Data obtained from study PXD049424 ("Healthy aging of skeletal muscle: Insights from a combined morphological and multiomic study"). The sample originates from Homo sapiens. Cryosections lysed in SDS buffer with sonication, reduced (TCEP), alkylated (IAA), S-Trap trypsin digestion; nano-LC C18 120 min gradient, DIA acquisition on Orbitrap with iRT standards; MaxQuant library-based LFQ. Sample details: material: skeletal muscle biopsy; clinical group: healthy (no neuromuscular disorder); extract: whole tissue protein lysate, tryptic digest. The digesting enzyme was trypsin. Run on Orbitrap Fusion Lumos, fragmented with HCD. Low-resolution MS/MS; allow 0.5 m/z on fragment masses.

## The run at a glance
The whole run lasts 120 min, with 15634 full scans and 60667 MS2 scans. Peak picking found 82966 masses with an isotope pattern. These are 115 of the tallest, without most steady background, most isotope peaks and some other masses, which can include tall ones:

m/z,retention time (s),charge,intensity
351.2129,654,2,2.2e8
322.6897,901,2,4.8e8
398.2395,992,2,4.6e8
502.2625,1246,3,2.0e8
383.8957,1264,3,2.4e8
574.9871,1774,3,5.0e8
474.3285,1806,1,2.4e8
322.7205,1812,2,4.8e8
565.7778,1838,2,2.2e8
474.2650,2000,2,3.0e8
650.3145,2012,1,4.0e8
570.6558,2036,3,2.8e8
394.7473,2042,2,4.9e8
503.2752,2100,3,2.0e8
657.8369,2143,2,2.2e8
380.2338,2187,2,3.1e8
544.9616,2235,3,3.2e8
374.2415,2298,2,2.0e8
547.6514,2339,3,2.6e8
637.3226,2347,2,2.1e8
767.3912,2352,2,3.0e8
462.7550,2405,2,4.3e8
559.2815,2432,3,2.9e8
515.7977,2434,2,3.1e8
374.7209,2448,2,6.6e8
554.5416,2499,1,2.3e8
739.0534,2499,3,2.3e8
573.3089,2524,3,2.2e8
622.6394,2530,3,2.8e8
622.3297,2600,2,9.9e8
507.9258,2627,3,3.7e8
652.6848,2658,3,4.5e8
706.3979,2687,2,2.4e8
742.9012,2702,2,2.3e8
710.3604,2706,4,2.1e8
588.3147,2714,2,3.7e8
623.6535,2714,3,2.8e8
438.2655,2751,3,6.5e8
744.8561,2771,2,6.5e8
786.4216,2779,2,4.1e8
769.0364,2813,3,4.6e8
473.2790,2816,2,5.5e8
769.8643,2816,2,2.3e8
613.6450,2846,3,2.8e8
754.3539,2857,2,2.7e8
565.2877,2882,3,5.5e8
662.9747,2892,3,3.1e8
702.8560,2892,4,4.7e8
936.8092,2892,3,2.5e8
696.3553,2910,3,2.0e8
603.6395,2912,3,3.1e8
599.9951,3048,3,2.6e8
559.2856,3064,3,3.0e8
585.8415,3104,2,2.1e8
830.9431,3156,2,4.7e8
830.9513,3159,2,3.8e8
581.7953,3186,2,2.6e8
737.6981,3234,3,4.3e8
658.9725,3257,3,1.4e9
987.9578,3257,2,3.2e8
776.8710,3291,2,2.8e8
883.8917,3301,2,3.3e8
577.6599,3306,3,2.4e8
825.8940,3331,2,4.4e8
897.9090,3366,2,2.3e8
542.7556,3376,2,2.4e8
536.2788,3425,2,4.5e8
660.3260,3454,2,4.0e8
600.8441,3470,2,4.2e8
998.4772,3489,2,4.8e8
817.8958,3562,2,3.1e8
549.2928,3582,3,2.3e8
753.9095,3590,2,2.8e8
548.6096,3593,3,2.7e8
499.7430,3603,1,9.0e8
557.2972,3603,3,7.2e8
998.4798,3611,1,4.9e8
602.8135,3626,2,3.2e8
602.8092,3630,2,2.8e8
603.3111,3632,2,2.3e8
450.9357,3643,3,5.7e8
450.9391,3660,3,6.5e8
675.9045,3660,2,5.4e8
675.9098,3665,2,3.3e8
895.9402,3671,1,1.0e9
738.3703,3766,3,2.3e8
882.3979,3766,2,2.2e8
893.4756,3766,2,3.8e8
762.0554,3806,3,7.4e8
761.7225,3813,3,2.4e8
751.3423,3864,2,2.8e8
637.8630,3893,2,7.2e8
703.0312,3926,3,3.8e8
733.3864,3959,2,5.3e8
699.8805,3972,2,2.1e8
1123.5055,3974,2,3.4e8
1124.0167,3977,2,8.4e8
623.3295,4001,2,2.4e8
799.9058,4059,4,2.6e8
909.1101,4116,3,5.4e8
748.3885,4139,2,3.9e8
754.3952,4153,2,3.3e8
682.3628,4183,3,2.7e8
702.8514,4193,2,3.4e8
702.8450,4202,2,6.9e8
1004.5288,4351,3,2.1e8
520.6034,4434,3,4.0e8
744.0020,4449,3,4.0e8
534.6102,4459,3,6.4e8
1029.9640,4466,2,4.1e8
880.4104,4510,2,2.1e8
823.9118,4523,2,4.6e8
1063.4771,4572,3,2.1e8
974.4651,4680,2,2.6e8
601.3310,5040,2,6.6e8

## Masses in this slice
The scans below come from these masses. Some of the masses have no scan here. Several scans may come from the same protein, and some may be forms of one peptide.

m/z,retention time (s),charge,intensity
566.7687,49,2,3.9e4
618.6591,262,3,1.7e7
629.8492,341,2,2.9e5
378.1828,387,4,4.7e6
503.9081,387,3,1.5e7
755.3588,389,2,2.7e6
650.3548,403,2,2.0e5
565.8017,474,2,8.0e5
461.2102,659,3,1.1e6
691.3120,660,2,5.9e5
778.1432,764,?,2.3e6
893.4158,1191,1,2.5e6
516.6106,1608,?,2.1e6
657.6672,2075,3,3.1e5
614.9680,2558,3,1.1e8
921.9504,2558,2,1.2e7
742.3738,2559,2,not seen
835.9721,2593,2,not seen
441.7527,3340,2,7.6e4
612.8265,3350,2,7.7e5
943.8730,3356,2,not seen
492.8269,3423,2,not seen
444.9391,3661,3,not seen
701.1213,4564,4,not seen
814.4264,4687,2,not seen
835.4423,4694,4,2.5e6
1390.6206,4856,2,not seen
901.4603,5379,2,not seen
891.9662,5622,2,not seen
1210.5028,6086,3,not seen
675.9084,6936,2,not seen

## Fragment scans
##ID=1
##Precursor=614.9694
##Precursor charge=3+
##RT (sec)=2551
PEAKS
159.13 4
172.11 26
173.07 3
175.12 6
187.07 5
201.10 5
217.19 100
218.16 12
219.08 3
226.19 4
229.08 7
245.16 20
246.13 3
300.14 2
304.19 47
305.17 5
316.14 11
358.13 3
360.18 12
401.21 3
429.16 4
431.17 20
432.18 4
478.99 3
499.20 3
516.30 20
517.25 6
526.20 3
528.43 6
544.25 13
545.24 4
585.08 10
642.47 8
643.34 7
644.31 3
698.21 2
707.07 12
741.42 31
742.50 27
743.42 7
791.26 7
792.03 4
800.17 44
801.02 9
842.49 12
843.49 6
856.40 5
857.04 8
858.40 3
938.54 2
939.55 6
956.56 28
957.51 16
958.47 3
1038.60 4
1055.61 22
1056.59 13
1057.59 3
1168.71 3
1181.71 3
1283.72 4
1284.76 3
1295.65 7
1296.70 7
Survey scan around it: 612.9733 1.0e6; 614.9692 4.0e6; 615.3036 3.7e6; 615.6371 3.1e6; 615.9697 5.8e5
Interpreted peaks: y1 +R at 175.12, y2 +E at 304.19, y4 +PD at 516.30, y6 +PK at 741.42, y7 +T at 842.49, y8 +N at 956.56, y8²⁺ at 478.99, y9 +V at 1055.61, y9²⁺ at 528.43, y10 +I at 1168.71, y10²⁺ at 585.08, y11 +D at 1283.72, y11²⁺ at 642.47, y12²⁺ +E at 707.07, y14²⁺ +DA at 800.17, y15²⁺ +L at 856.40, b2 +ML at 245.16, b3 +D at 360.18, b4 +A at 431.17, y3-H2O at 401.21, y4-NH3 at 499.20, y8-H2O at 938.54, a2 at 217.19, b4 iso1 at 432.18, y4 iso1 at 517.25, y7 iso1 at 843.49, y8 iso1 at 957.51, y9 iso1 at 1056.59, y11 iso1 at 1284.76
Proposed peptide: MLDAEDIVNTPKPDER [high, 99%]
Source protein: Alpha-actinin-2 (ACTN2, P35609)

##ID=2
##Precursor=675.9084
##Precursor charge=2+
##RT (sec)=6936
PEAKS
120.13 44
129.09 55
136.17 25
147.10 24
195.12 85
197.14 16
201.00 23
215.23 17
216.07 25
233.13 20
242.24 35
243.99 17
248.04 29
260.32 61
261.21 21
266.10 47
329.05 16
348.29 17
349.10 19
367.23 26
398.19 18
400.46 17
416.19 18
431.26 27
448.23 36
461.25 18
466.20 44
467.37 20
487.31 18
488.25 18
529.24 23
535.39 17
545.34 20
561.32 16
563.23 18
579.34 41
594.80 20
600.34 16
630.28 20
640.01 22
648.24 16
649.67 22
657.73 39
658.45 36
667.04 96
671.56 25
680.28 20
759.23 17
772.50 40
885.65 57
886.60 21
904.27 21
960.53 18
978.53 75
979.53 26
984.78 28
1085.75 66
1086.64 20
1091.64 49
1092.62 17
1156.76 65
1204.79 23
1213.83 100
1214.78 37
Interpreted peaks: y1 +K at 147.10, y2 +L at 260.32, y5 +GGI at 487.31, y6 +L at 600.34, y7 +A at 671.56, y8 +T at 772.50, y9 +L at 885.65, y10 +V at 984.78, y11 +T at 1085.75, y12 +A at 1156.76, y13 +G at 1213.83, b2 +HG at 195.12, b3 +A at 266.10, b4 +T at 367.23, b5 +V at 466.20, b6 +L at 579.34, b7 +T at 680.28, b10²⁺ +ALG at 461.25, b11 +G at 978.53, b12 +I at 1091.64, b13 +L at 1204.79, y1-H2O at 129.09, y2-H2O at 242.24, b4-H2O at 349.10, b5-H2O at 448.23, b6-H2O at 561.32, b11-H2O at 960.53, parent-H2O²⁺ at 667.04, y9 iso1 at 886.60, b11 iso1 at 979.53, y11 iso1 at 1086.64, b12 iso1 at 1092.62, y13 iso1 at 1214.78
Proposed peptide: HGATVLTALGGILK [high, 99%]
Source protein: Myoglobin (MB, P02144)

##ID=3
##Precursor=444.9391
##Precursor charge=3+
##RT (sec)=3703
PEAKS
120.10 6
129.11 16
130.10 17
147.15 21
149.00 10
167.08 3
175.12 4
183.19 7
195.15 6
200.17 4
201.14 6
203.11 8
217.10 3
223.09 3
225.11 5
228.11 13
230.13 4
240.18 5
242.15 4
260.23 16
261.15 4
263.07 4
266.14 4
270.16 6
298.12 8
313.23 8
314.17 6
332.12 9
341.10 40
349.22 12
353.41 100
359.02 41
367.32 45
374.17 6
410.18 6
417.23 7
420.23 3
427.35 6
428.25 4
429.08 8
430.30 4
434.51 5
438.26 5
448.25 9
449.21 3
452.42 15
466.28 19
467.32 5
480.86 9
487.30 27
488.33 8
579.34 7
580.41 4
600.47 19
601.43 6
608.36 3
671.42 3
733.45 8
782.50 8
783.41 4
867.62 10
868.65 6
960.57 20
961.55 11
Interpreted peaks: none made
Proposed peptide: no peptide assigned

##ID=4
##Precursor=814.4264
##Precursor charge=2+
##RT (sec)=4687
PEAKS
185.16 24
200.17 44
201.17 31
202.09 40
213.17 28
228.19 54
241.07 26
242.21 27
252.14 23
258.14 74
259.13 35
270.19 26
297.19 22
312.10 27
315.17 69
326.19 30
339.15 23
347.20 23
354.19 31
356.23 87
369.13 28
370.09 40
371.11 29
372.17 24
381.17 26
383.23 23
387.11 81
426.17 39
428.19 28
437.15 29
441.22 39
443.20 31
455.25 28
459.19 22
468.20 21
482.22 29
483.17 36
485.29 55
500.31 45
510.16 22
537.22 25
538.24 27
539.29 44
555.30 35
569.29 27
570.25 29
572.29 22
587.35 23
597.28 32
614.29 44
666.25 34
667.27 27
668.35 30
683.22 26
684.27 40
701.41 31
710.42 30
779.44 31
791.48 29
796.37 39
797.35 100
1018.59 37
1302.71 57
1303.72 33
Interpreted peaks: y3 +AEK at 347.20, y7 at 791.48, y9 +NL at 1018.59, y9²⁺ at 510.16, y12 +GNI at 1302.71, b2 +DP at 213.17, b3 +I at 326.19, b4 +G at 383.23, y5-NH3 at 572.29, a2 at 185.16, y12 iso1 at 1303.72
Proposed peptide: DPIGNINLAMEIAEK [low, 55%]
Source protein: Alpha-actinin-2 (ACTN2, P35609), if the peptide is right

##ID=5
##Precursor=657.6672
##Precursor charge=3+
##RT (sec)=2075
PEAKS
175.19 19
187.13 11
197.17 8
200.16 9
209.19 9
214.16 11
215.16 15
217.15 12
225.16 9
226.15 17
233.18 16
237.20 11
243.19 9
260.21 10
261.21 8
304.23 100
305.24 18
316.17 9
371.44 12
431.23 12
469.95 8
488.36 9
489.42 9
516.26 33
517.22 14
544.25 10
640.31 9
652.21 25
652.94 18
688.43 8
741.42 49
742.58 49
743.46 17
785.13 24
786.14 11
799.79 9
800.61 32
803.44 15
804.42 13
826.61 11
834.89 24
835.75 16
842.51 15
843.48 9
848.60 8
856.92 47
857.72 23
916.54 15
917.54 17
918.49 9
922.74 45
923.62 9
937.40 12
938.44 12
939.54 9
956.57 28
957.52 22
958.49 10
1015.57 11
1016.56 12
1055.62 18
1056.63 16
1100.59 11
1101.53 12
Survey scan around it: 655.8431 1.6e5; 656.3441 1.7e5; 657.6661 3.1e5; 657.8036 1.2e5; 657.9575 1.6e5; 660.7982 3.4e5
Relative to scan 1, this peptide measures about 128.09 Da heavier. The peaks in common include that scan's y1, y2, y4, y6, y7, y8 and y9. Shifted by that mass: scan 1's b3 to 488.36 (b4 here).
Interpreted peaks: y1 +R at 175.19, y2 +E at 304.23, y4 +PD at 516.26, y6 +PK at 741.42, y6²⁺ at 371.44, y7 +T at 842.51, y8 +N at 956.57, y9 +V at 1055.62, y15²⁺ at 856.92, b2 +KM at 260.21, b4 +LD at 488.36, b6 +AE at 688.43, b7 +D at 803.44, b8 +I at 916.54, b9 +V at 1015.57, y8-H2O²⁺ at 469.95, b2-NH3 at 243.19, y4 iso1 at 517.22, y7 iso1 at 843.48
Proposed peptide: KMLDAEDIVNTPKPDER [high, 99%]
Source protein: Alpha-actinin-2 (ACTN2, P35609)

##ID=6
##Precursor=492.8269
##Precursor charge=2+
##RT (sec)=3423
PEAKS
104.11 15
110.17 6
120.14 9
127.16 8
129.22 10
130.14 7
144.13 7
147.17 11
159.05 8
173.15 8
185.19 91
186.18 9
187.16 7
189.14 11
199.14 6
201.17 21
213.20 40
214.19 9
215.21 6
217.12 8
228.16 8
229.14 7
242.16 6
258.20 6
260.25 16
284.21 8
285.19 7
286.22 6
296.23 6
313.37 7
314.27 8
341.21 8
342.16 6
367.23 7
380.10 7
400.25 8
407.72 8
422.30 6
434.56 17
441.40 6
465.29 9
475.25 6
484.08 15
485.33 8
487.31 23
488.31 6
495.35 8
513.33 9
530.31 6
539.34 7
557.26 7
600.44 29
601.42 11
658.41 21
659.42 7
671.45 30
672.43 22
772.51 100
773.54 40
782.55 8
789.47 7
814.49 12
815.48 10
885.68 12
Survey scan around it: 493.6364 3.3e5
Compared with scan 2, the neutral mass is about 366.16 Da lighter. Recurring here: scan 2's y1, y2, y5, y6, y7, y8 and y9. Shifted by that mass: that scan's b6 to 213.20 (b2 here), b7 to 314.27 (b3 here).
Interpreted peaks: y1 +K at 147.17, y2 +L at 260.25, y5 +GGI at 487.31, y6 +L at 600.44, y7 +A at 671.45, y8 +T at 772.51, y9 +L at 885.68, b2 +VL at 213.20, b3 +T at 314.27, y1-H2O at 129.22, y2-H2O at 242.16, b3-H2O at 296.23, b4-H2O at 367.23, a2 at 185.19, parent-H2O²⁺ at 484.08, y5 iso1 at 488.31, y6 iso1 at 601.42, y8 iso1 at 773.54
Proposed peptide: VLTALGGILK [high, 99%]
Source protein: Myoglobin (MB, P02144)

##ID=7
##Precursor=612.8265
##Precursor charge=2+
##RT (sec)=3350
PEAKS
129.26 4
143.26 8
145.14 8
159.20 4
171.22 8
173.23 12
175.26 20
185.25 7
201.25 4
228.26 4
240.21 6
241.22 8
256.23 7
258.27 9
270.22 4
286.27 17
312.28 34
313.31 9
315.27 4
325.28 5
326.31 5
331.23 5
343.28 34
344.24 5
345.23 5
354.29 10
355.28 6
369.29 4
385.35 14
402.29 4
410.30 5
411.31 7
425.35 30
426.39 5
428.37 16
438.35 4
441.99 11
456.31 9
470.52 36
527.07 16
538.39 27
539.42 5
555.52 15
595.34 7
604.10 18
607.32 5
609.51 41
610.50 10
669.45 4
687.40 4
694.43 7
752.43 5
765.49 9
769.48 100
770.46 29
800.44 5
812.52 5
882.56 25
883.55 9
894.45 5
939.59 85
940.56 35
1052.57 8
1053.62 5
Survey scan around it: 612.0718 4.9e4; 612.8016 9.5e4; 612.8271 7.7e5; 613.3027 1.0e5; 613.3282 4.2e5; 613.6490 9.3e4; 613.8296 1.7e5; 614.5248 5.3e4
Interpreted peaks: y1 +R at 175.26, y2 +H at 312.28, y3 +I at 425.35, y4 +L at 538.39, y5 +A at 609.51, y6 +C[Carbamidomethyl] at 769.48, y6²⁺ at 385.35, y7 +L at 882.56, y7²⁺ at 441.99, y8 +G at 939.59, y8²⁺ at 470.52, y9 +L at 1052.57, y9²⁺ at 527.07, y10²⁺ +G at 555.52, b2 +DG at 173.23, b3 +L at 286.27, b4 +G at 343.28, b5 +L at 456.31, b7 +C[Carbamidomethyl]A at 687.40, b8 +L at 800.44, y6-NH3 at 752.43, b4-H2O at 325.28, b5-H2O at 438.35, b7-H2O at 669.45, a2 at 145.14, a3 at 258.27, a4 at 315.27, a5 at 428.37, parent-H2O²⁺ at 604.10, y3 iso1 at 426.39, y4 iso1 at 539.42, y5 iso1 at 610.50, y6 iso1 at 770.46, y7 iso1 at 883.55, y8 iso1 at 940.56, y9 iso1 at 1053.62
Proposed peptide: DGLGLC[Carbamidomethyl]ALIHR [fairly high, 90%]
Source protein: Alpha-actinin-2 (ACTN2, P35609)

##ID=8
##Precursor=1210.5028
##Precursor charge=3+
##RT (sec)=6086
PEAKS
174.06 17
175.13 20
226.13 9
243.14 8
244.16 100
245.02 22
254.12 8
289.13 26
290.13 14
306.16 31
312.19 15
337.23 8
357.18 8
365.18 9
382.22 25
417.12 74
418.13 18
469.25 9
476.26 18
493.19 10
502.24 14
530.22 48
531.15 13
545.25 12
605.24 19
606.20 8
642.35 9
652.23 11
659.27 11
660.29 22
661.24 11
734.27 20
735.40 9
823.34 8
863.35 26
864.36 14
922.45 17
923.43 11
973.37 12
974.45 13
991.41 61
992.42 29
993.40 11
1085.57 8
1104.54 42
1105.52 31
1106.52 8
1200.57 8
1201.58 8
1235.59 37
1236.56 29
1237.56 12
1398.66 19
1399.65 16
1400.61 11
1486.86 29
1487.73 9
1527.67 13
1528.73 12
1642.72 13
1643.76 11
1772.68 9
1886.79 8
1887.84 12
Interpreted peaks: y1 +R at 175.13, y3 +WD at 476.26, y4 +E at 605.24, y5 +E at 734.27, y6 +E at 863.35, y7 +Q at 991.41, y8 +I at 1104.54, y9 +M at 1235.59, y10 +Y at 1398.66, y11 +E at 1527.67, y12 +D at 1642.72, y14 +DE at 1886.79, b5 at 660.29, y7-H2O at 973.37, y7-NH3 at 974.45, b5-H2O at 642.35, y2 or b2 at 290.13, y4 iso1 at 606.20, b5 iso1 at 661.24, y5 iso1 at 735.40, y6 iso1 at 864.36, y7 iso1 at 992.42, y8 iso1 at 1105.52, y9 iso1 at 1236.56, y10 iso1 at 1399.65, y11 iso1 at 1528.73, y12 iso1 at 1643.76, y14 iso1 at 1887.84
Proposed peptide: [Formyl]-M[Oxidation]NQIEPGVQYNYVYDEDEYMIQEEEWDR [low, 45%]
Source protein: Alpha-actinin-2 (ACTN2, P35609), if the peptide is right

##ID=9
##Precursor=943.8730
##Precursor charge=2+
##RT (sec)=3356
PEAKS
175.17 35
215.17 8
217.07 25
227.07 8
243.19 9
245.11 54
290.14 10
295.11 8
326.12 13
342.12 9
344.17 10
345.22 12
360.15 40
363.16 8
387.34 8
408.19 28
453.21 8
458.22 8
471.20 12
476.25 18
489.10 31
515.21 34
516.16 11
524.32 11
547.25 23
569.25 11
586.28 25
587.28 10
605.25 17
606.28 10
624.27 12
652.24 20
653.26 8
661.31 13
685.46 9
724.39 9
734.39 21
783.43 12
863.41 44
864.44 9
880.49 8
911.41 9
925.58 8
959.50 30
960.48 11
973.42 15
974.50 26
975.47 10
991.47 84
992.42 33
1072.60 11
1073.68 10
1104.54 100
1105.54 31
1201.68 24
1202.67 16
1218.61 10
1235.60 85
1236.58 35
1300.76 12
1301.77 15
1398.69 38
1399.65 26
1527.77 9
Interpreted peaks: y1 +R at 175.17, y2 +D at 290.14, y3 +W at 476.25, y4 +E at 605.25, y5 +E at 734.39, y6 +E at 863.41, y7 +Q at 991.47, y8 +I at 1104.54, y9 +M at 1235.60, y10 +Y at 1398.69, y11 +E at 1527.77, b2 +DE at 245.11, b3 +D at 360.15, b4 +E at 489.10, b5 +Y at 652.24, b6 +M at 783.43, y3-H2O at 458.22, y7-H2O at 973.42, b2-H2O at 227.07, b3-H2O at 342.12, b4-H2O at 471.20, a2 at 217.07, a5 at 624.27, b5 iso1 at 653.26, y6 iso1 at 864.44, y7 iso1 at 992.42, y8 iso1 at 1105.54, y9 iso1 at 1236.58, y10 iso1 at 1399.65
Proposed peptide: DEDEYMIQEEEWDR [high, 99%]
Source protein: Alpha-actinin-2 (ACTN2, P35609)

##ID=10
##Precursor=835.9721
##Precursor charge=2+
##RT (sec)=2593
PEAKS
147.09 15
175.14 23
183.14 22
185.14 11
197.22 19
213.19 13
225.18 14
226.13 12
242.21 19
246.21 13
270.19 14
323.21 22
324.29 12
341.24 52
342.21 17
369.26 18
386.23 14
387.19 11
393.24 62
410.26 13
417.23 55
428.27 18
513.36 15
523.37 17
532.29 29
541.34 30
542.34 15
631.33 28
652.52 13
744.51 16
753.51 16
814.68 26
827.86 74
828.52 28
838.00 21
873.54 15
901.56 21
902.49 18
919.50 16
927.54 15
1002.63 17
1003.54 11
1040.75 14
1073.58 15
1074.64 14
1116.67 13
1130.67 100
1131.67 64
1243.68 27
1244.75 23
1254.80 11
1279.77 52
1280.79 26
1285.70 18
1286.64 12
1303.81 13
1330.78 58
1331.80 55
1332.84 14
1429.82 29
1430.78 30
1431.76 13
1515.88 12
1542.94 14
Interpreted peaks: y1 +K at 147.09, y2 +V at 246.21, y4 +GN at 417.23, y5 +D at 532.29, y6 +V at 631.33, y7 +I at 744.51, y8 +E at 873.54, y9 +E at 1002.63, y10 +A at 1073.58, y11 +G at 1130.67, y12 +I at 1243.68, y13 +S at 1330.78, y14 +V at 1429.82, y15 +L at 1542.94, b2 +KL at 242.21, b3 +V at 341.24, b4 +S at 428.27, b5 +I at 541.34, b9 at 927.54, b10 +I at 1040.75, b12 +VD at 1254.80, b2-NH3 at 225.18, b3-H2O at 323.21, b4-H2O at 410.26, b5-H2O at 523.37, b7-NH3 at 652.52, a5 at 513.36, parent-NH3²⁺ at 827.86, b5 iso1 at 542.34, y9 iso1 at 1003.54, y11 iso1 at 1131.67, y12 iso1 at 1244.75, y13 iso1 at 1331.80, y14 iso1 at 1430.78
Proposed peptide: KLVSIGAEEIVDGNVK [high, 99%]
Source protein: Alpha-actinin-2 (ACTN2, P35609) (or a close relative)

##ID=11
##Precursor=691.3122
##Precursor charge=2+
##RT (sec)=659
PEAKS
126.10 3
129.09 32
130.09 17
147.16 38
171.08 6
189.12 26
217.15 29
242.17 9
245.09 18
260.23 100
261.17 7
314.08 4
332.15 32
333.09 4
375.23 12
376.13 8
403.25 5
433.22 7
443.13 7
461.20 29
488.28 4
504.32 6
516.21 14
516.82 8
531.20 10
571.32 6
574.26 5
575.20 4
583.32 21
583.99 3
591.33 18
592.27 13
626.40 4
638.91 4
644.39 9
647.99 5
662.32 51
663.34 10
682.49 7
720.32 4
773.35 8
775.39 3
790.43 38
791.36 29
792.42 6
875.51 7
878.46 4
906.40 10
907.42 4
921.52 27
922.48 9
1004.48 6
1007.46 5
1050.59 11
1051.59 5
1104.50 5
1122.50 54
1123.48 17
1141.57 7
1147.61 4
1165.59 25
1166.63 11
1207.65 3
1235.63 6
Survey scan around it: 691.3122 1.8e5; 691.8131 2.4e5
Interpreted peaks: y1 +K at 147.16, y2 +L at 260.23, y3 +D at 375.23, y4 +E at 504.32, y5 +S at 591.33, y6 +A at 662.32, y7 +K at 790.43, y8 +M at 921.52, y9 +E at 1050.59, y10 +D at 1165.59, y10²⁺ at 583.32, y11²⁺ +E at 647.99, b2 +SE at 217.15, b3 +D at 332.15, b4 +E at 461.20, b5 +M at 592.27, b6 +K at 720.32, b8 +AS at 878.46, b9 +E at 1007.46, b10 +D at 1122.50, b11 +L at 1235.63, y1-H2O at 129.09, y2-H2O at 242.17, y6-H2O at 644.39, y9-H2O²⁺ at 516.82, y10-H2O at 1147.61, b3-H2O at 314.08, b4-H2O at 443.13, b10-H2O at 1104.50, a2 at 189.12, a4 at 433.22, a11 at 1207.65, parent-H2O²⁺ at 682.49, y6 iso1 at 663.34, y8 iso1 at 922.48, y9 iso1 at 1051.59, b10 iso1 at 1123.48, y10 iso1 at 1166.63
Proposed peptide: SEDEMKASEDLK [high, 99%]
Source protein: Myoglobin (MB, P02144)

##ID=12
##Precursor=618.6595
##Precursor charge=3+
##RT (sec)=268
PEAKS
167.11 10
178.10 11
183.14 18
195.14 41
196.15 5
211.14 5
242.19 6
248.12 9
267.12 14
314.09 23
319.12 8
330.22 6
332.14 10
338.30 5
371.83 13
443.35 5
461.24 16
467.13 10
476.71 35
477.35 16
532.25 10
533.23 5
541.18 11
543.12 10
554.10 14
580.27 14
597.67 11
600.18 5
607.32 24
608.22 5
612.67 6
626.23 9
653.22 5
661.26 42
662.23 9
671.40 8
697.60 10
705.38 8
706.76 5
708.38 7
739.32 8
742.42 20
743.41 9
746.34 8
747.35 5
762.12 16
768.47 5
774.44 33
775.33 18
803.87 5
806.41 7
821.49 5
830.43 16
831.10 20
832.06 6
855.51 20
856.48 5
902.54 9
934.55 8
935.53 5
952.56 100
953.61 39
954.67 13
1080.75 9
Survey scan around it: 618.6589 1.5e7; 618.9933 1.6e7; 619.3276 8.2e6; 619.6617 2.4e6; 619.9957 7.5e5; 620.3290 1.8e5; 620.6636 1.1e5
Interpreted peaks: y2 +TK at 248.12, y3 +A at 319.12, y6 +QSH at 671.40, y7 +A at 742.42, y8 +L at 855.51, y9 +P at 952.56, y9²⁺ at 476.71, y10 +K at 1080.75, y10²⁺ at 541.18, y11²⁺ +I at 597.67, y13²⁺ +AE at 697.60, y14²⁺ +E at 762.12, y15²⁺ +H at 830.43, y15³⁺ at 554.10, b2 +GH at 195.14, b3 +H at 332.14, b4 +E at 461.24, b5 +A at 532.25, b5²⁺ at 267.12, b6 +E at 661.26, b7 +I at 774.44, b8 +K at 902.54, b13³⁺ at 467.13, b14²⁺ +H at 768.47, b15²⁺ +A at 803.87, y9-H2O at 934.55, y15-H2O²⁺ at 821.49, b3-H2O at 314.09, a2 at 167.11, y7²⁺ or b10³⁺ at 371.83, b6 iso1 at 662.23, y7 iso1 at 743.41, b7 iso1 at 775.33, y8 iso1 at 856.48, y9 iso1 at 953.61
Proposed peptide: GHHEAEIKPLAQSHATK [medium, 65%]; else GHHEAELKPLAQSHATK [very low, 35%]
I/L variants: identical fragment masses.
Source protein: Myoglobin (MB, P02144)

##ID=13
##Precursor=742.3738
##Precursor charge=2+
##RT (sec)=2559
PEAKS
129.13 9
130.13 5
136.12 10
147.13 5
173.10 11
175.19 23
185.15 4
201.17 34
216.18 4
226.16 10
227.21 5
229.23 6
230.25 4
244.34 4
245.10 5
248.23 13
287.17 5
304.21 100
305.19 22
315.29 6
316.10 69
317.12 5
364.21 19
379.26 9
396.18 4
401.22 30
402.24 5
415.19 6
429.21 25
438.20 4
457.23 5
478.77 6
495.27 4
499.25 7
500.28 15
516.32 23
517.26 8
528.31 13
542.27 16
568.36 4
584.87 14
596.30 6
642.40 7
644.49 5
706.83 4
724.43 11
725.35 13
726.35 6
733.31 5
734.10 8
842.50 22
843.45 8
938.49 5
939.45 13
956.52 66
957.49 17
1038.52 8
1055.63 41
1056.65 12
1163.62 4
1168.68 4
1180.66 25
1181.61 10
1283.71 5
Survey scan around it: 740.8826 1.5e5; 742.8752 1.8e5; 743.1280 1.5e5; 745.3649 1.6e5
Against scan 1, this peptide measures about 359.15 Da lighter. Recurring here: that scan's y7, y8, y8²⁺, y9, y10, y10²⁺, y11 and y12²⁺.
Interpreted peaks: y1 +R at 175.19, y2 +E at 304.21, y4 +PD at 516.32, y5 +K at 644.49, y7 +TP at 842.50, y8 +N at 956.52, y8²⁺ at 478.77, y9 +V at 1055.63, y10 +I at 1168.68, y10²⁺ at 584.87, y11 +D at 1283.71, y12²⁺ +E at 706.83, b2 +AE at 201.17, b3 +D at 316.10, b4 +I at 429.21, b5 +V at 528.31, b6 +N at 642.40, b11 at 1180.66, y2-NH3 at 287.17, y4-NH3 at 499.25, y6-NH3 at 724.43, y8-H2O at 938.49, y8-NH3 at 939.45, y9-NH3 at 1038.52, b7-H2O at 725.35, b11-NH3 at 1163.62, a2 at 173.10, a5 at 500.28, a4 or y3-H2O at 401.22, y4 iso1 at 517.26, y7 iso1 at 843.45, y8 iso1 at 957.49, y9 iso1 at 1056.65, b11 iso1 at 1181.61
Proposed peptide: AEDIVNTPKPDER [high, 99%]
Source protein: Alpha-actinin-2 (ACTN2, P35609)

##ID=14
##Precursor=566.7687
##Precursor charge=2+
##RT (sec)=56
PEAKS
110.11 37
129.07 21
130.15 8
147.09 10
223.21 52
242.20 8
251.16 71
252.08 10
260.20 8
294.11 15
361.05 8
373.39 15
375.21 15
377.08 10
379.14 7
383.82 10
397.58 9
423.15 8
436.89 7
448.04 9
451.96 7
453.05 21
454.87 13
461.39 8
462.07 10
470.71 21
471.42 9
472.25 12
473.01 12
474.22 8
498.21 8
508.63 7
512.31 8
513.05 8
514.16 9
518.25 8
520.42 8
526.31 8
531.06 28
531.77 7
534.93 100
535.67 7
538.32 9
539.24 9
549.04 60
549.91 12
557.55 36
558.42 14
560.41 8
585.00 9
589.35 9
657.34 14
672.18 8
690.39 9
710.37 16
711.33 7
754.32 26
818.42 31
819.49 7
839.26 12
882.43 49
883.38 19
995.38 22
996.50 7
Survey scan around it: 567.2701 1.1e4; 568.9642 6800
Interpreted peaks: y1 +K at 147.09, y2 +M[Oxidation] at 294.11, y3 +E at 423.15, y4 +D at 538.32, y6 +SE at 754.32, y7 +K at 882.43, y8 +L at 995.38, y8²⁺ at 498.21, b2 +HL at 251.16, b3 +K at 379.14, b6 +SED at 710.37, b7 +E at 839.26, y1-H2O at 129.07, a2 at 223.21, parent-H2O²⁺ at 557.55, b6 iso1 at 711.33, y7 iso1 at 883.38, y8 iso1 at 996.50
Proposed peptide: HLKSEDEM[Oxidation]K [high, 99%]
Source protein: Myoglobin (MB, P02144)

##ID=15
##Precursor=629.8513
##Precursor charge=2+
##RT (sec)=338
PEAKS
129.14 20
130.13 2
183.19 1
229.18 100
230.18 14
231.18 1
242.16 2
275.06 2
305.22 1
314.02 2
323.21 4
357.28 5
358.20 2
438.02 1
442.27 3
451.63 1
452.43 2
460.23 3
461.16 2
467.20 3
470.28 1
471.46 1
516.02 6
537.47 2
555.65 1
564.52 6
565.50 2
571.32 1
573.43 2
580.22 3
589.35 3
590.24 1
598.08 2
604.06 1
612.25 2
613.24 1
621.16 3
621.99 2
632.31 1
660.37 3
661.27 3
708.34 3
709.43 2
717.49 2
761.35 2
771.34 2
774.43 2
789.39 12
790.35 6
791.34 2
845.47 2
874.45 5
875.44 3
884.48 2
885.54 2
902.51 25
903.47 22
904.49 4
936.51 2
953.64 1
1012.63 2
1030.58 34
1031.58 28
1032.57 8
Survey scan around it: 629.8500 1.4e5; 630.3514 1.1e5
Interpreted peaks: y2 +PL at 229.18, y3 +K at 357.28, y9²⁺ at 537.47, b3 +KGH at 323.21, b4 +H at 460.23, b5 +E at 589.35, b6 +A at 660.37, b7 +E at 789.39, b8 +I at 902.51, b9 +K at 1030.58, b4-H2O at 442.27, b7-H2O at 771.34, b8-H2O at 884.48, a8 at 874.45, y3 iso1 at 358.20, b5 iso1 at 590.24, b7 iso1 at 790.35, b9 iso1 at 1031.58
Proposed peptide: KGHHEAEIKPL [low, 50%]; else KGHHEAELKPL [low, 50%]
I/L variants: identical fragment masses.
Source protein: Myoglobin (MB, P02144)

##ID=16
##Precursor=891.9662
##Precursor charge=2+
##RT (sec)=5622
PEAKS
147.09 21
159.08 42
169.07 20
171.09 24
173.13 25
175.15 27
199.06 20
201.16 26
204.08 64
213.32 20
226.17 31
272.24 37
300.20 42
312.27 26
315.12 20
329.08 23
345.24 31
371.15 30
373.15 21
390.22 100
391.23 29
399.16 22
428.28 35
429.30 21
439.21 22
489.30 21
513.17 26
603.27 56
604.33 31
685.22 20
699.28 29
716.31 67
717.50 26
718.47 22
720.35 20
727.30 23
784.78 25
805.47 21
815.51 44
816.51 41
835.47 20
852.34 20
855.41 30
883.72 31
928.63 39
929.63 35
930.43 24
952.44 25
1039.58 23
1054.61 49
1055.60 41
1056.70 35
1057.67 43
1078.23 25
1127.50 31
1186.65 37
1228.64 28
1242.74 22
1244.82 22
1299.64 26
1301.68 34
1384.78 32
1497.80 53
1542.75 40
Interpreted peaks: y1 +K at 147.09, y2 +G at 204.08, y3 +W at 390.22, y4 +V at 489.30, y5 +N at 603.27, y6 +L at 716.31, y7 +V at 815.51, y8 +L at 928.63, y10 +WQ at 1242.74, b2 +GL at 171.09, b7 at 727.30, b8 +Q at 855.41, y3-NH3 at 373.15, a6 at 513.17, a7 at 699.28, y9-NH3 or a10 at 1039.58, imm W at 159.08, y3 iso1 at 391.23, y6 iso1 at 717.50
Proposed peptide: GLSD[Dehydrated]GEWQLVLNVWGK [low, 55%]; else GLS[Dehydrated]DGEWQLVLNVWGK [very low, 20%]; else GLSDGE[Dehydrated]WQLVLNVWGK [very low, 15%]
Too few site-determining ions to place the modification firmly.
Source protein: Myoglobin (MB, P02144)

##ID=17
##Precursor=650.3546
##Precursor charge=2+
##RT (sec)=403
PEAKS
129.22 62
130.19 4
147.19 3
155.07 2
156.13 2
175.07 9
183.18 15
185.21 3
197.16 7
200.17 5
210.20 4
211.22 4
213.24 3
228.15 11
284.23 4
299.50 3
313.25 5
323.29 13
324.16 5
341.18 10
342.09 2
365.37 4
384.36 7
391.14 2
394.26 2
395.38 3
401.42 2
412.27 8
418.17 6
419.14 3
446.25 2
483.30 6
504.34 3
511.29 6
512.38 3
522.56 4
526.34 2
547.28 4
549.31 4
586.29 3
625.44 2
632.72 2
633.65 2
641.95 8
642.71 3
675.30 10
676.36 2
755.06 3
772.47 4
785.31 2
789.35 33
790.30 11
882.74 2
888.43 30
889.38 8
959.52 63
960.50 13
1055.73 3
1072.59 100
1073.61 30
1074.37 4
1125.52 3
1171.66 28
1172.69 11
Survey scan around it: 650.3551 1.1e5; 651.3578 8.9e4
Interpreted peaks: y1 +R at 175.07, y3 +NE at 418.17, y4 +E at 547.28, y5 +Q at 675.30, y6 +N at 789.35, y7 +V at 888.43, y8 +A at 959.52, y9 +L at 1072.59, y10 +V at 1171.66, y10²⁺ at 586.29, b2 +KV at 228.15, b3 +L at 341.18, b4 +A at 412.27, b5 +V at 511.29, b6 +N at 625.44, b10 at 1125.52, b2-H2O at 210.20, b2-NH3 at 211.22, b3-H2O at 323.29, b4-H2O at 394.26, a2 at 200.17, a3 at 313.25, a4 at 384.36, b5 iso1 at 512.38, y5 iso1 at 676.36, y6 iso1 at 790.30, y7 iso1 at 889.38, y8 iso1 at 960.50, y9 iso1 at 1073.61, y10 iso1 at 1172.69
Proposed peptide: KVLAVNQENER [high, 99%]
Source protein: Alpha-actinin-2 (ACTN2, P35609)

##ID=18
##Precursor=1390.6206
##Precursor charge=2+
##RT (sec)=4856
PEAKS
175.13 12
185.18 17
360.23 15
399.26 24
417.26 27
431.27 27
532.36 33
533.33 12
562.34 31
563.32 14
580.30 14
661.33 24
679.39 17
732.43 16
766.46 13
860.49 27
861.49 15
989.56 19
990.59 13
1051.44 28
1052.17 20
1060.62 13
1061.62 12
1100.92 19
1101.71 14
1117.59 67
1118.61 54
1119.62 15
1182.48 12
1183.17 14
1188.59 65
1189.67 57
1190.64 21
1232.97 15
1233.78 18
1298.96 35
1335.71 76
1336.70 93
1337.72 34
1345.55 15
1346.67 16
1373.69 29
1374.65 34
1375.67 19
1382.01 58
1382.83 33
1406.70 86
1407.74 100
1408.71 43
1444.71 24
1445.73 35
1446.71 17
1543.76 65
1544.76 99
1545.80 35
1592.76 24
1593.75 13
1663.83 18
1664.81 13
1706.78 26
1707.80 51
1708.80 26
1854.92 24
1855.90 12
Interpreted peaks: y1 +R at 175.13, y3 +AN at 360.23, y4 +A at 431.27, y5 +T at 532.36, y7 +AE at 732.43, y8 +Q[Deamidated] at 861.49, y11 +GAE at 1118.61, y13 +FA at 1336.70, y14 +A at 1407.74, y15 +H at 1544.76, y16 +Y at 1707.80, y17 +F at 1854.92, y23²⁺ at 1298.96, b2 +AI at 185.18, b4 +MT at 417.26, b5 +Y at 580.30, b6 +V at 679.39, b7 +S at 766.46, b11 at 1373.69, b12 +A at 1444.71, b15²⁺ +FAG at 860.49, b19²⁺ at 1060.62, b4-H2O at 399.26, b5-H2O at 562.34, y6 or b6-H2O at 661.33, y19²⁺ or b19-H2O²⁺ at 1051.44, parent-H2O²⁺ at 1382.01, y5 iso1 at 533.33, b5-H2O iso1 at 563.32, y11 iso1 at 1119.62, y13 iso1 at 1337.72, y14 iso1 at 1408.71, y15 iso1 at 1545.80, y16 iso1 at 1708.80, y17 iso1 at 1855.90
Proposed peptide: AIMTYVSC[Carbamidomethyl]FYHAFAGAEQ[Deamidated]AETAANR [medium, 65%]
Source protein: Alpha-actinin-2 (ACTN2, P35609) (or a close relative), if the peptide is right

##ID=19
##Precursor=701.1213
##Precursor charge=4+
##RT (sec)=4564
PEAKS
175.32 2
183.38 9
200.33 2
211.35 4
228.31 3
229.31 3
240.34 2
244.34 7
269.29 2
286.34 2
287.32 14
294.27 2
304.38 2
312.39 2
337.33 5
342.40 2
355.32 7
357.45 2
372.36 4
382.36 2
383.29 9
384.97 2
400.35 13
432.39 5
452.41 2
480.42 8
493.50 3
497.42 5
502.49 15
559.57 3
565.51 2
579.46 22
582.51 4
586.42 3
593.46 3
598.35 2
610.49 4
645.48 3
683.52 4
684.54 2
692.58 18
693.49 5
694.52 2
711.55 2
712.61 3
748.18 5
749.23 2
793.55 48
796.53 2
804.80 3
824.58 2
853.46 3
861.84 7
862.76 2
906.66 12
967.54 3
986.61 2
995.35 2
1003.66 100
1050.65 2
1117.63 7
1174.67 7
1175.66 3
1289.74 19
Interpreted peaks: y2 +PK at 244.34, y9 at 1050.65, y10²⁺ +I at 582.51, y12²⁺ +ME at 712.61, y13²⁺ +A at 748.18, y18²⁺ at 1003.66, b2 +LN at 228.31, b5 +KDD at 586.42, b6 +P at 683.52, b7 +I at 796.53, b8 +G at 853.46, b9 +N at 967.54, b12-H2O at 1289.74
Proposed peptide: LNKDDPIGNINLAMEIAEKHLDIPK [fairly high, 90%]
Source protein: Alpha-actinin-2 (ACTN2, P35609)

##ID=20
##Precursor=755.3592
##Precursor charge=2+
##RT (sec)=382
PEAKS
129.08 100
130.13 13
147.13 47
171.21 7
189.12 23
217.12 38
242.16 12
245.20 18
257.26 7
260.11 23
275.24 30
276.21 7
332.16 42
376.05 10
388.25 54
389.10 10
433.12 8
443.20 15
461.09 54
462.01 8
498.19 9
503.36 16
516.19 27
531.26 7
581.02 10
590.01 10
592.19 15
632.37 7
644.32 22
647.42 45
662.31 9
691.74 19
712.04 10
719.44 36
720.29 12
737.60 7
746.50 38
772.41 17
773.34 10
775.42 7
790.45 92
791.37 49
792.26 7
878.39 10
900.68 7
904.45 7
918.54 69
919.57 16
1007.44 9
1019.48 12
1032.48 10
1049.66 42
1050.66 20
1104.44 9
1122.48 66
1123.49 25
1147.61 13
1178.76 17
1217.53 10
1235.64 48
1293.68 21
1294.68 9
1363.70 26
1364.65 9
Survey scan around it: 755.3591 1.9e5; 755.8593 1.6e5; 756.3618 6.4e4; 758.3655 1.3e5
Compared with scan 11, this peptide measures about 128.09 Da heavier. The peaks in common include that scan's b3, b4, b5, b8, b9, b10, b11 and y1. Moved by the same mass: scan 11's y2 to 388.25 (y3 here), y3 to 503.36 (y4 here), y4 to 632.37 (y5 here), y5 to 719.44 (y6 here), y6 to 790.45 (y7 here).
Interpreted peaks: y1 +K at 147.13, y2 +K at 275.24, y3 +L at 388.25, y4 +D at 503.36, y5 +E at 632.37, y6 +S at 719.44, y7 +A at 790.45, y8 +K at 918.54, y9 +M at 1049.66, y10 +E at 1178.76, y10²⁺ at 590.01, y11 +D at 1293.68, y11²⁺ at 647.42, y12²⁺ +E at 712.04, b2 +SE at 217.12, b3 +D at 332.16, b4 +E at 461.09, b5 +M at 592.19, b8 +KAS at 878.39, b9 +E at 1007.44, b10 +D at 1122.48, b11 +L at 1235.64, b12 +K at 1363.70, y1-H2O at 129.08, y2-H2O at 257.26, y7-H2O at 772.41, y8-H2O at 900.68, y10-H2O²⁺ at 581.02, b4-H2O at 443.20, b10-H2O at 1104.44, b11-H2O at 1217.53, a2 at 189.12, a4 at 433.12, parent-H2O²⁺ at 746.50, y3 iso1 at 389.10, b4 iso1 at 462.01, y8 iso1 at 919.57, y9 iso1 at 1050.66, b10 iso1 at 1123.49, y11 iso1 at 1294.68, b12 iso1 at 1364.65
Proposed peptide: SEDEMKASEDLKK [high, 99%]
Source protein: Myoglobin (MB, P02144)

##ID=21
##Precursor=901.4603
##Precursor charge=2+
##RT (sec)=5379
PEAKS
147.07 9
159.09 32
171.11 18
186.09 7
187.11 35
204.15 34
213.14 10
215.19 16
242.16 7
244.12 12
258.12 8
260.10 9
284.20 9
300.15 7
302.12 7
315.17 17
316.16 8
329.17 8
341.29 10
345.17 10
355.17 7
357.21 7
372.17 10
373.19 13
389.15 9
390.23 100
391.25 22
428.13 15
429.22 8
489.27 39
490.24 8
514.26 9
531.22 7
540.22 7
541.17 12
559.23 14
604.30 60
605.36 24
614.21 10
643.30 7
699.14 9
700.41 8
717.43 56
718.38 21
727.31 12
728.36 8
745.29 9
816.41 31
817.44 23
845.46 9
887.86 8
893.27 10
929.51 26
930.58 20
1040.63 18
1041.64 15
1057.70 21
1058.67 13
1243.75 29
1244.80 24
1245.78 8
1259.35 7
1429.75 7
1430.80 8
Interpreted peaks: y1 +K at 147.07, y2 +G at 204.15, y3 +W at 390.23, y4 +V at 489.27, y5 +N[Deamidated] at 604.30, y6 +L at 717.43, y8 +LV at 929.51, y9 +Q at 1057.70, y10 +W at 1243.75, y12 +GE at 1429.75, b2 +GL at 171.11, b3 +S at 258.12, b4 +D at 373.19, b6 +GE at 559.23, b7 +W at 745.29, y2-H2O at 186.09, y2-NH3 at 187.11, y3-H2O at 372.17, y6-NH3 at 700.41, y9-NH3 at 1040.63, b4-H2O at 355.17, b6-H2O at 541.17, b7-H2O at 727.31, a4 at 345.17, a6 at 531.22, y7 or y14²⁺ at 816.41, imm W at 159.09, y3 iso1 at 391.25, y4 iso1 at 490.24, y5 iso1 at 605.36, y6 iso1 at 718.38, y8 iso1 at 930.58, y9 iso1 at 1058.67, y10 iso1 at 1244.80, y12 iso1 at 1430.80
Proposed peptide: GLSDGEWQLVLN[Deamidated]VWGK [fairly high, 95%]
Source protein: Myoglobin (MB, P02144)

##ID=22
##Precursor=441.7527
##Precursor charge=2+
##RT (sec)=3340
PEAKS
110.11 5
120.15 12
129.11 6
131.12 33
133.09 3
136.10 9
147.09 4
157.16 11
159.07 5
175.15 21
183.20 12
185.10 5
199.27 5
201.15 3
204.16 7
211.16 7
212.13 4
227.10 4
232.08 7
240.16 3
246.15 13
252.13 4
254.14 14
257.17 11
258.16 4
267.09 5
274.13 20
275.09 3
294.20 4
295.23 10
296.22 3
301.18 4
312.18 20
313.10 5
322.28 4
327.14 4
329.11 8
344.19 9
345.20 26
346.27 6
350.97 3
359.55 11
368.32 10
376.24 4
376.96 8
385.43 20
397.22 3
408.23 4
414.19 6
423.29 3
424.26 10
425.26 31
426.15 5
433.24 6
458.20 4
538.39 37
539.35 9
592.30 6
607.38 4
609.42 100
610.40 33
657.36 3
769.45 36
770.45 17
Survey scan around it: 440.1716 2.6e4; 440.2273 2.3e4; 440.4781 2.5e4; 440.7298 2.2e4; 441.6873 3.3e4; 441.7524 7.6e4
Against scan 7, the neutral mass is about 342.15 Da lighter. The peaks in common include that scan's y1, y2, y3, y4, y5, y6 and y6²⁺. Moved by the same mass: that scan's b7 to 345.20 (b3 here), b8 to 458.20 (b4 here).
Interpreted peaks: y1 +R at 175.15, y2 +H at 312.18, y3 +I at 425.26, y4 +L at 538.39, y5 +A at 609.42, y6 +C[Carbamidomethyl] at 769.45, y6²⁺ at 385.43, b2 +LC[Carbamidomethyl] at 274.13, b3 +A at 345.20, b4 +L at 458.20, y1-H2O at 157.16, y2-H2O at 294.20, y2-NH3 at 295.23, y3-NH3 at 408.23, b3-H2O at 327.14, a2 at 246.15, imm H at 110.11, y3 iso1 at 426.15, y4 iso1 at 539.35, y5 iso1 at 610.40, y6 iso1 at 770.45
Proposed peptide: LC[Carbamidomethyl]ALIHR [high, 99%]
Source protein: Alpha-actinin-2 (ACTN2, P35609) (or a close relative)

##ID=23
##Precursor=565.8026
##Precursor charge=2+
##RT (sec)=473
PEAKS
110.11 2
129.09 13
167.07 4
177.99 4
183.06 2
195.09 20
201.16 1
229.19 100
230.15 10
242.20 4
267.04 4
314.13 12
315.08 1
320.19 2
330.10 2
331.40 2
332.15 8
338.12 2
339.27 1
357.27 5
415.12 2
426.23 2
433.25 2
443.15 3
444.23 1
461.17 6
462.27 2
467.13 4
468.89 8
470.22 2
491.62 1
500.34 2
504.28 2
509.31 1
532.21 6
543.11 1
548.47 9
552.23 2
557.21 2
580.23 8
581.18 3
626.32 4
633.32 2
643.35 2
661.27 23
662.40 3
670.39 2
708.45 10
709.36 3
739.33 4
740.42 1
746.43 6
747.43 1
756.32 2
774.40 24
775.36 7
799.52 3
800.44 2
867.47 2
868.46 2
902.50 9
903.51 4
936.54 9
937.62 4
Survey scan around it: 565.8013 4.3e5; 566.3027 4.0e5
Interpreted peaks: y2 +PL at 229.19, y3 +K at 357.27, y6 +AEI at 670.39, y7 +E at 799.52, y8 +H at 936.54, y8²⁺ at 468.89, b2 +GH at 195.09, b3 +H at 332.15, b4 +E at 461.17, b5 +A at 532.21, b6 +E at 661.27, b7 +I at 774.40, b8 +K at 902.50, b3-H2O at 314.13, b4-H2O at 443.15, b7-H2O at 756.32, a2 at 167.07, a7 at 746.43, imm H at 110.11, b4 iso1 at 462.27, b6 iso1 at 662.40, b7 iso1 at 775.36, b8 iso1 at 903.51, y8 iso1 at 937.62
Proposed peptide: GHHEAEIKPL [low, 50%]; else GHHEAELKPL [low, 50%]
I/L variants: identical fragment masses.
Source protein: Myoglobin (MB, P02144)

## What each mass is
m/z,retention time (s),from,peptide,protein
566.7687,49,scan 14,HLKSEDEM[Oxidation]K,MB
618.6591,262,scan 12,GHHEAEIKPLAQSHATK (I or L uncertain),MB
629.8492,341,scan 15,KGHHEAEIKPL (I or L uncertain),MB
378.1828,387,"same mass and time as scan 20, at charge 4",SEDEMKASEDLKK,MB
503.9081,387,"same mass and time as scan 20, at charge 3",SEDEMKASEDLKK,MB
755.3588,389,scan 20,SEDEMKASEDLKK,MB
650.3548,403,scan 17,KVLAVNQENER,ACTN2
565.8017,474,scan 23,GHHEAEIKPL (I or L uncertain),MB
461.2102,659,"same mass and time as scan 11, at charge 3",SEDEMKASEDLK,MB
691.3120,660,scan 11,SEDEMKASEDLK,MB
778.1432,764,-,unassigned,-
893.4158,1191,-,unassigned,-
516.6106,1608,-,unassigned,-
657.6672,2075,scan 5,KMLDAEDIVNTPKPDER,ACTN2
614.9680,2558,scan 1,MLDAEDIVNTPKPDER,ACTN2
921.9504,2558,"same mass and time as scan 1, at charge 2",MLDAEDIVNTPKPDER,ACTN2
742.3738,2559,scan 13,AEDIVNTPKPDER,ACTN2
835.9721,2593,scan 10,KLVSIGAEEIVDGNVK,ACTN2 (or a close relative)
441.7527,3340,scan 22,LC[Carbamidomethyl]ALIHR,ACTN2 (or a close relative)
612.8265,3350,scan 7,DGLGLC[Carbamidomethyl]ALIHR,ACTN2
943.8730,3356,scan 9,DEDEYMIQEEEWDR,ACTN2
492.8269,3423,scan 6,VLTALGGILK,MB
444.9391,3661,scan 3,unassigned,-
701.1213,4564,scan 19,LNKDDPIGNINLAMEIAEKHLDIPK,ACTN2
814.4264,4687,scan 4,DPIGNINLAMEIAEK (uncertain),"ACTN2, if the peptide is right"
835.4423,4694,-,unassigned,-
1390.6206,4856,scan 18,AIMTYVSC[Carbamidomethyl]FYHAFAGAEQ[Deamidated]AETAANR (uncertain),"ACTN2 (or a close relative), if the peptide is right"
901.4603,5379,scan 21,GLSDGEWQLVLN[Deamidated]VWGK,MB
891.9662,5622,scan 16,GLSD[Dehydrated]GEWQLVLNVWGK (site uncertain),MB
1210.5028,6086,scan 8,[Formyl]-M[Oxidation]NQIEPGVQYNYVYDEDEYMIQEEEWDR (only a guess),"ACTN2, if the peptide is right"
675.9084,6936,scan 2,HGATVLTALGGILK,MB

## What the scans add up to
- Scans 1, 5, 7, 9, 10, 13, 17, 19 and 22: 9 peptides of Alpha-actinin-2 (ACTN2, P35609). These scans cover residues 15-28, 113-128, 182-192, 203-243 and 271-281 of its 894 residues. 2 of the peptides could also come from a close relative. Scans 4, 8 and 18 may belong here too.
- Scans 2, 6, 11, 12, 14, 15, 16, 20, 21 and 23: 9 peptides of Myoglobin (MB, P02144). These scans cover residues 2-17, 49-78 and 80-97 of its 154 residues.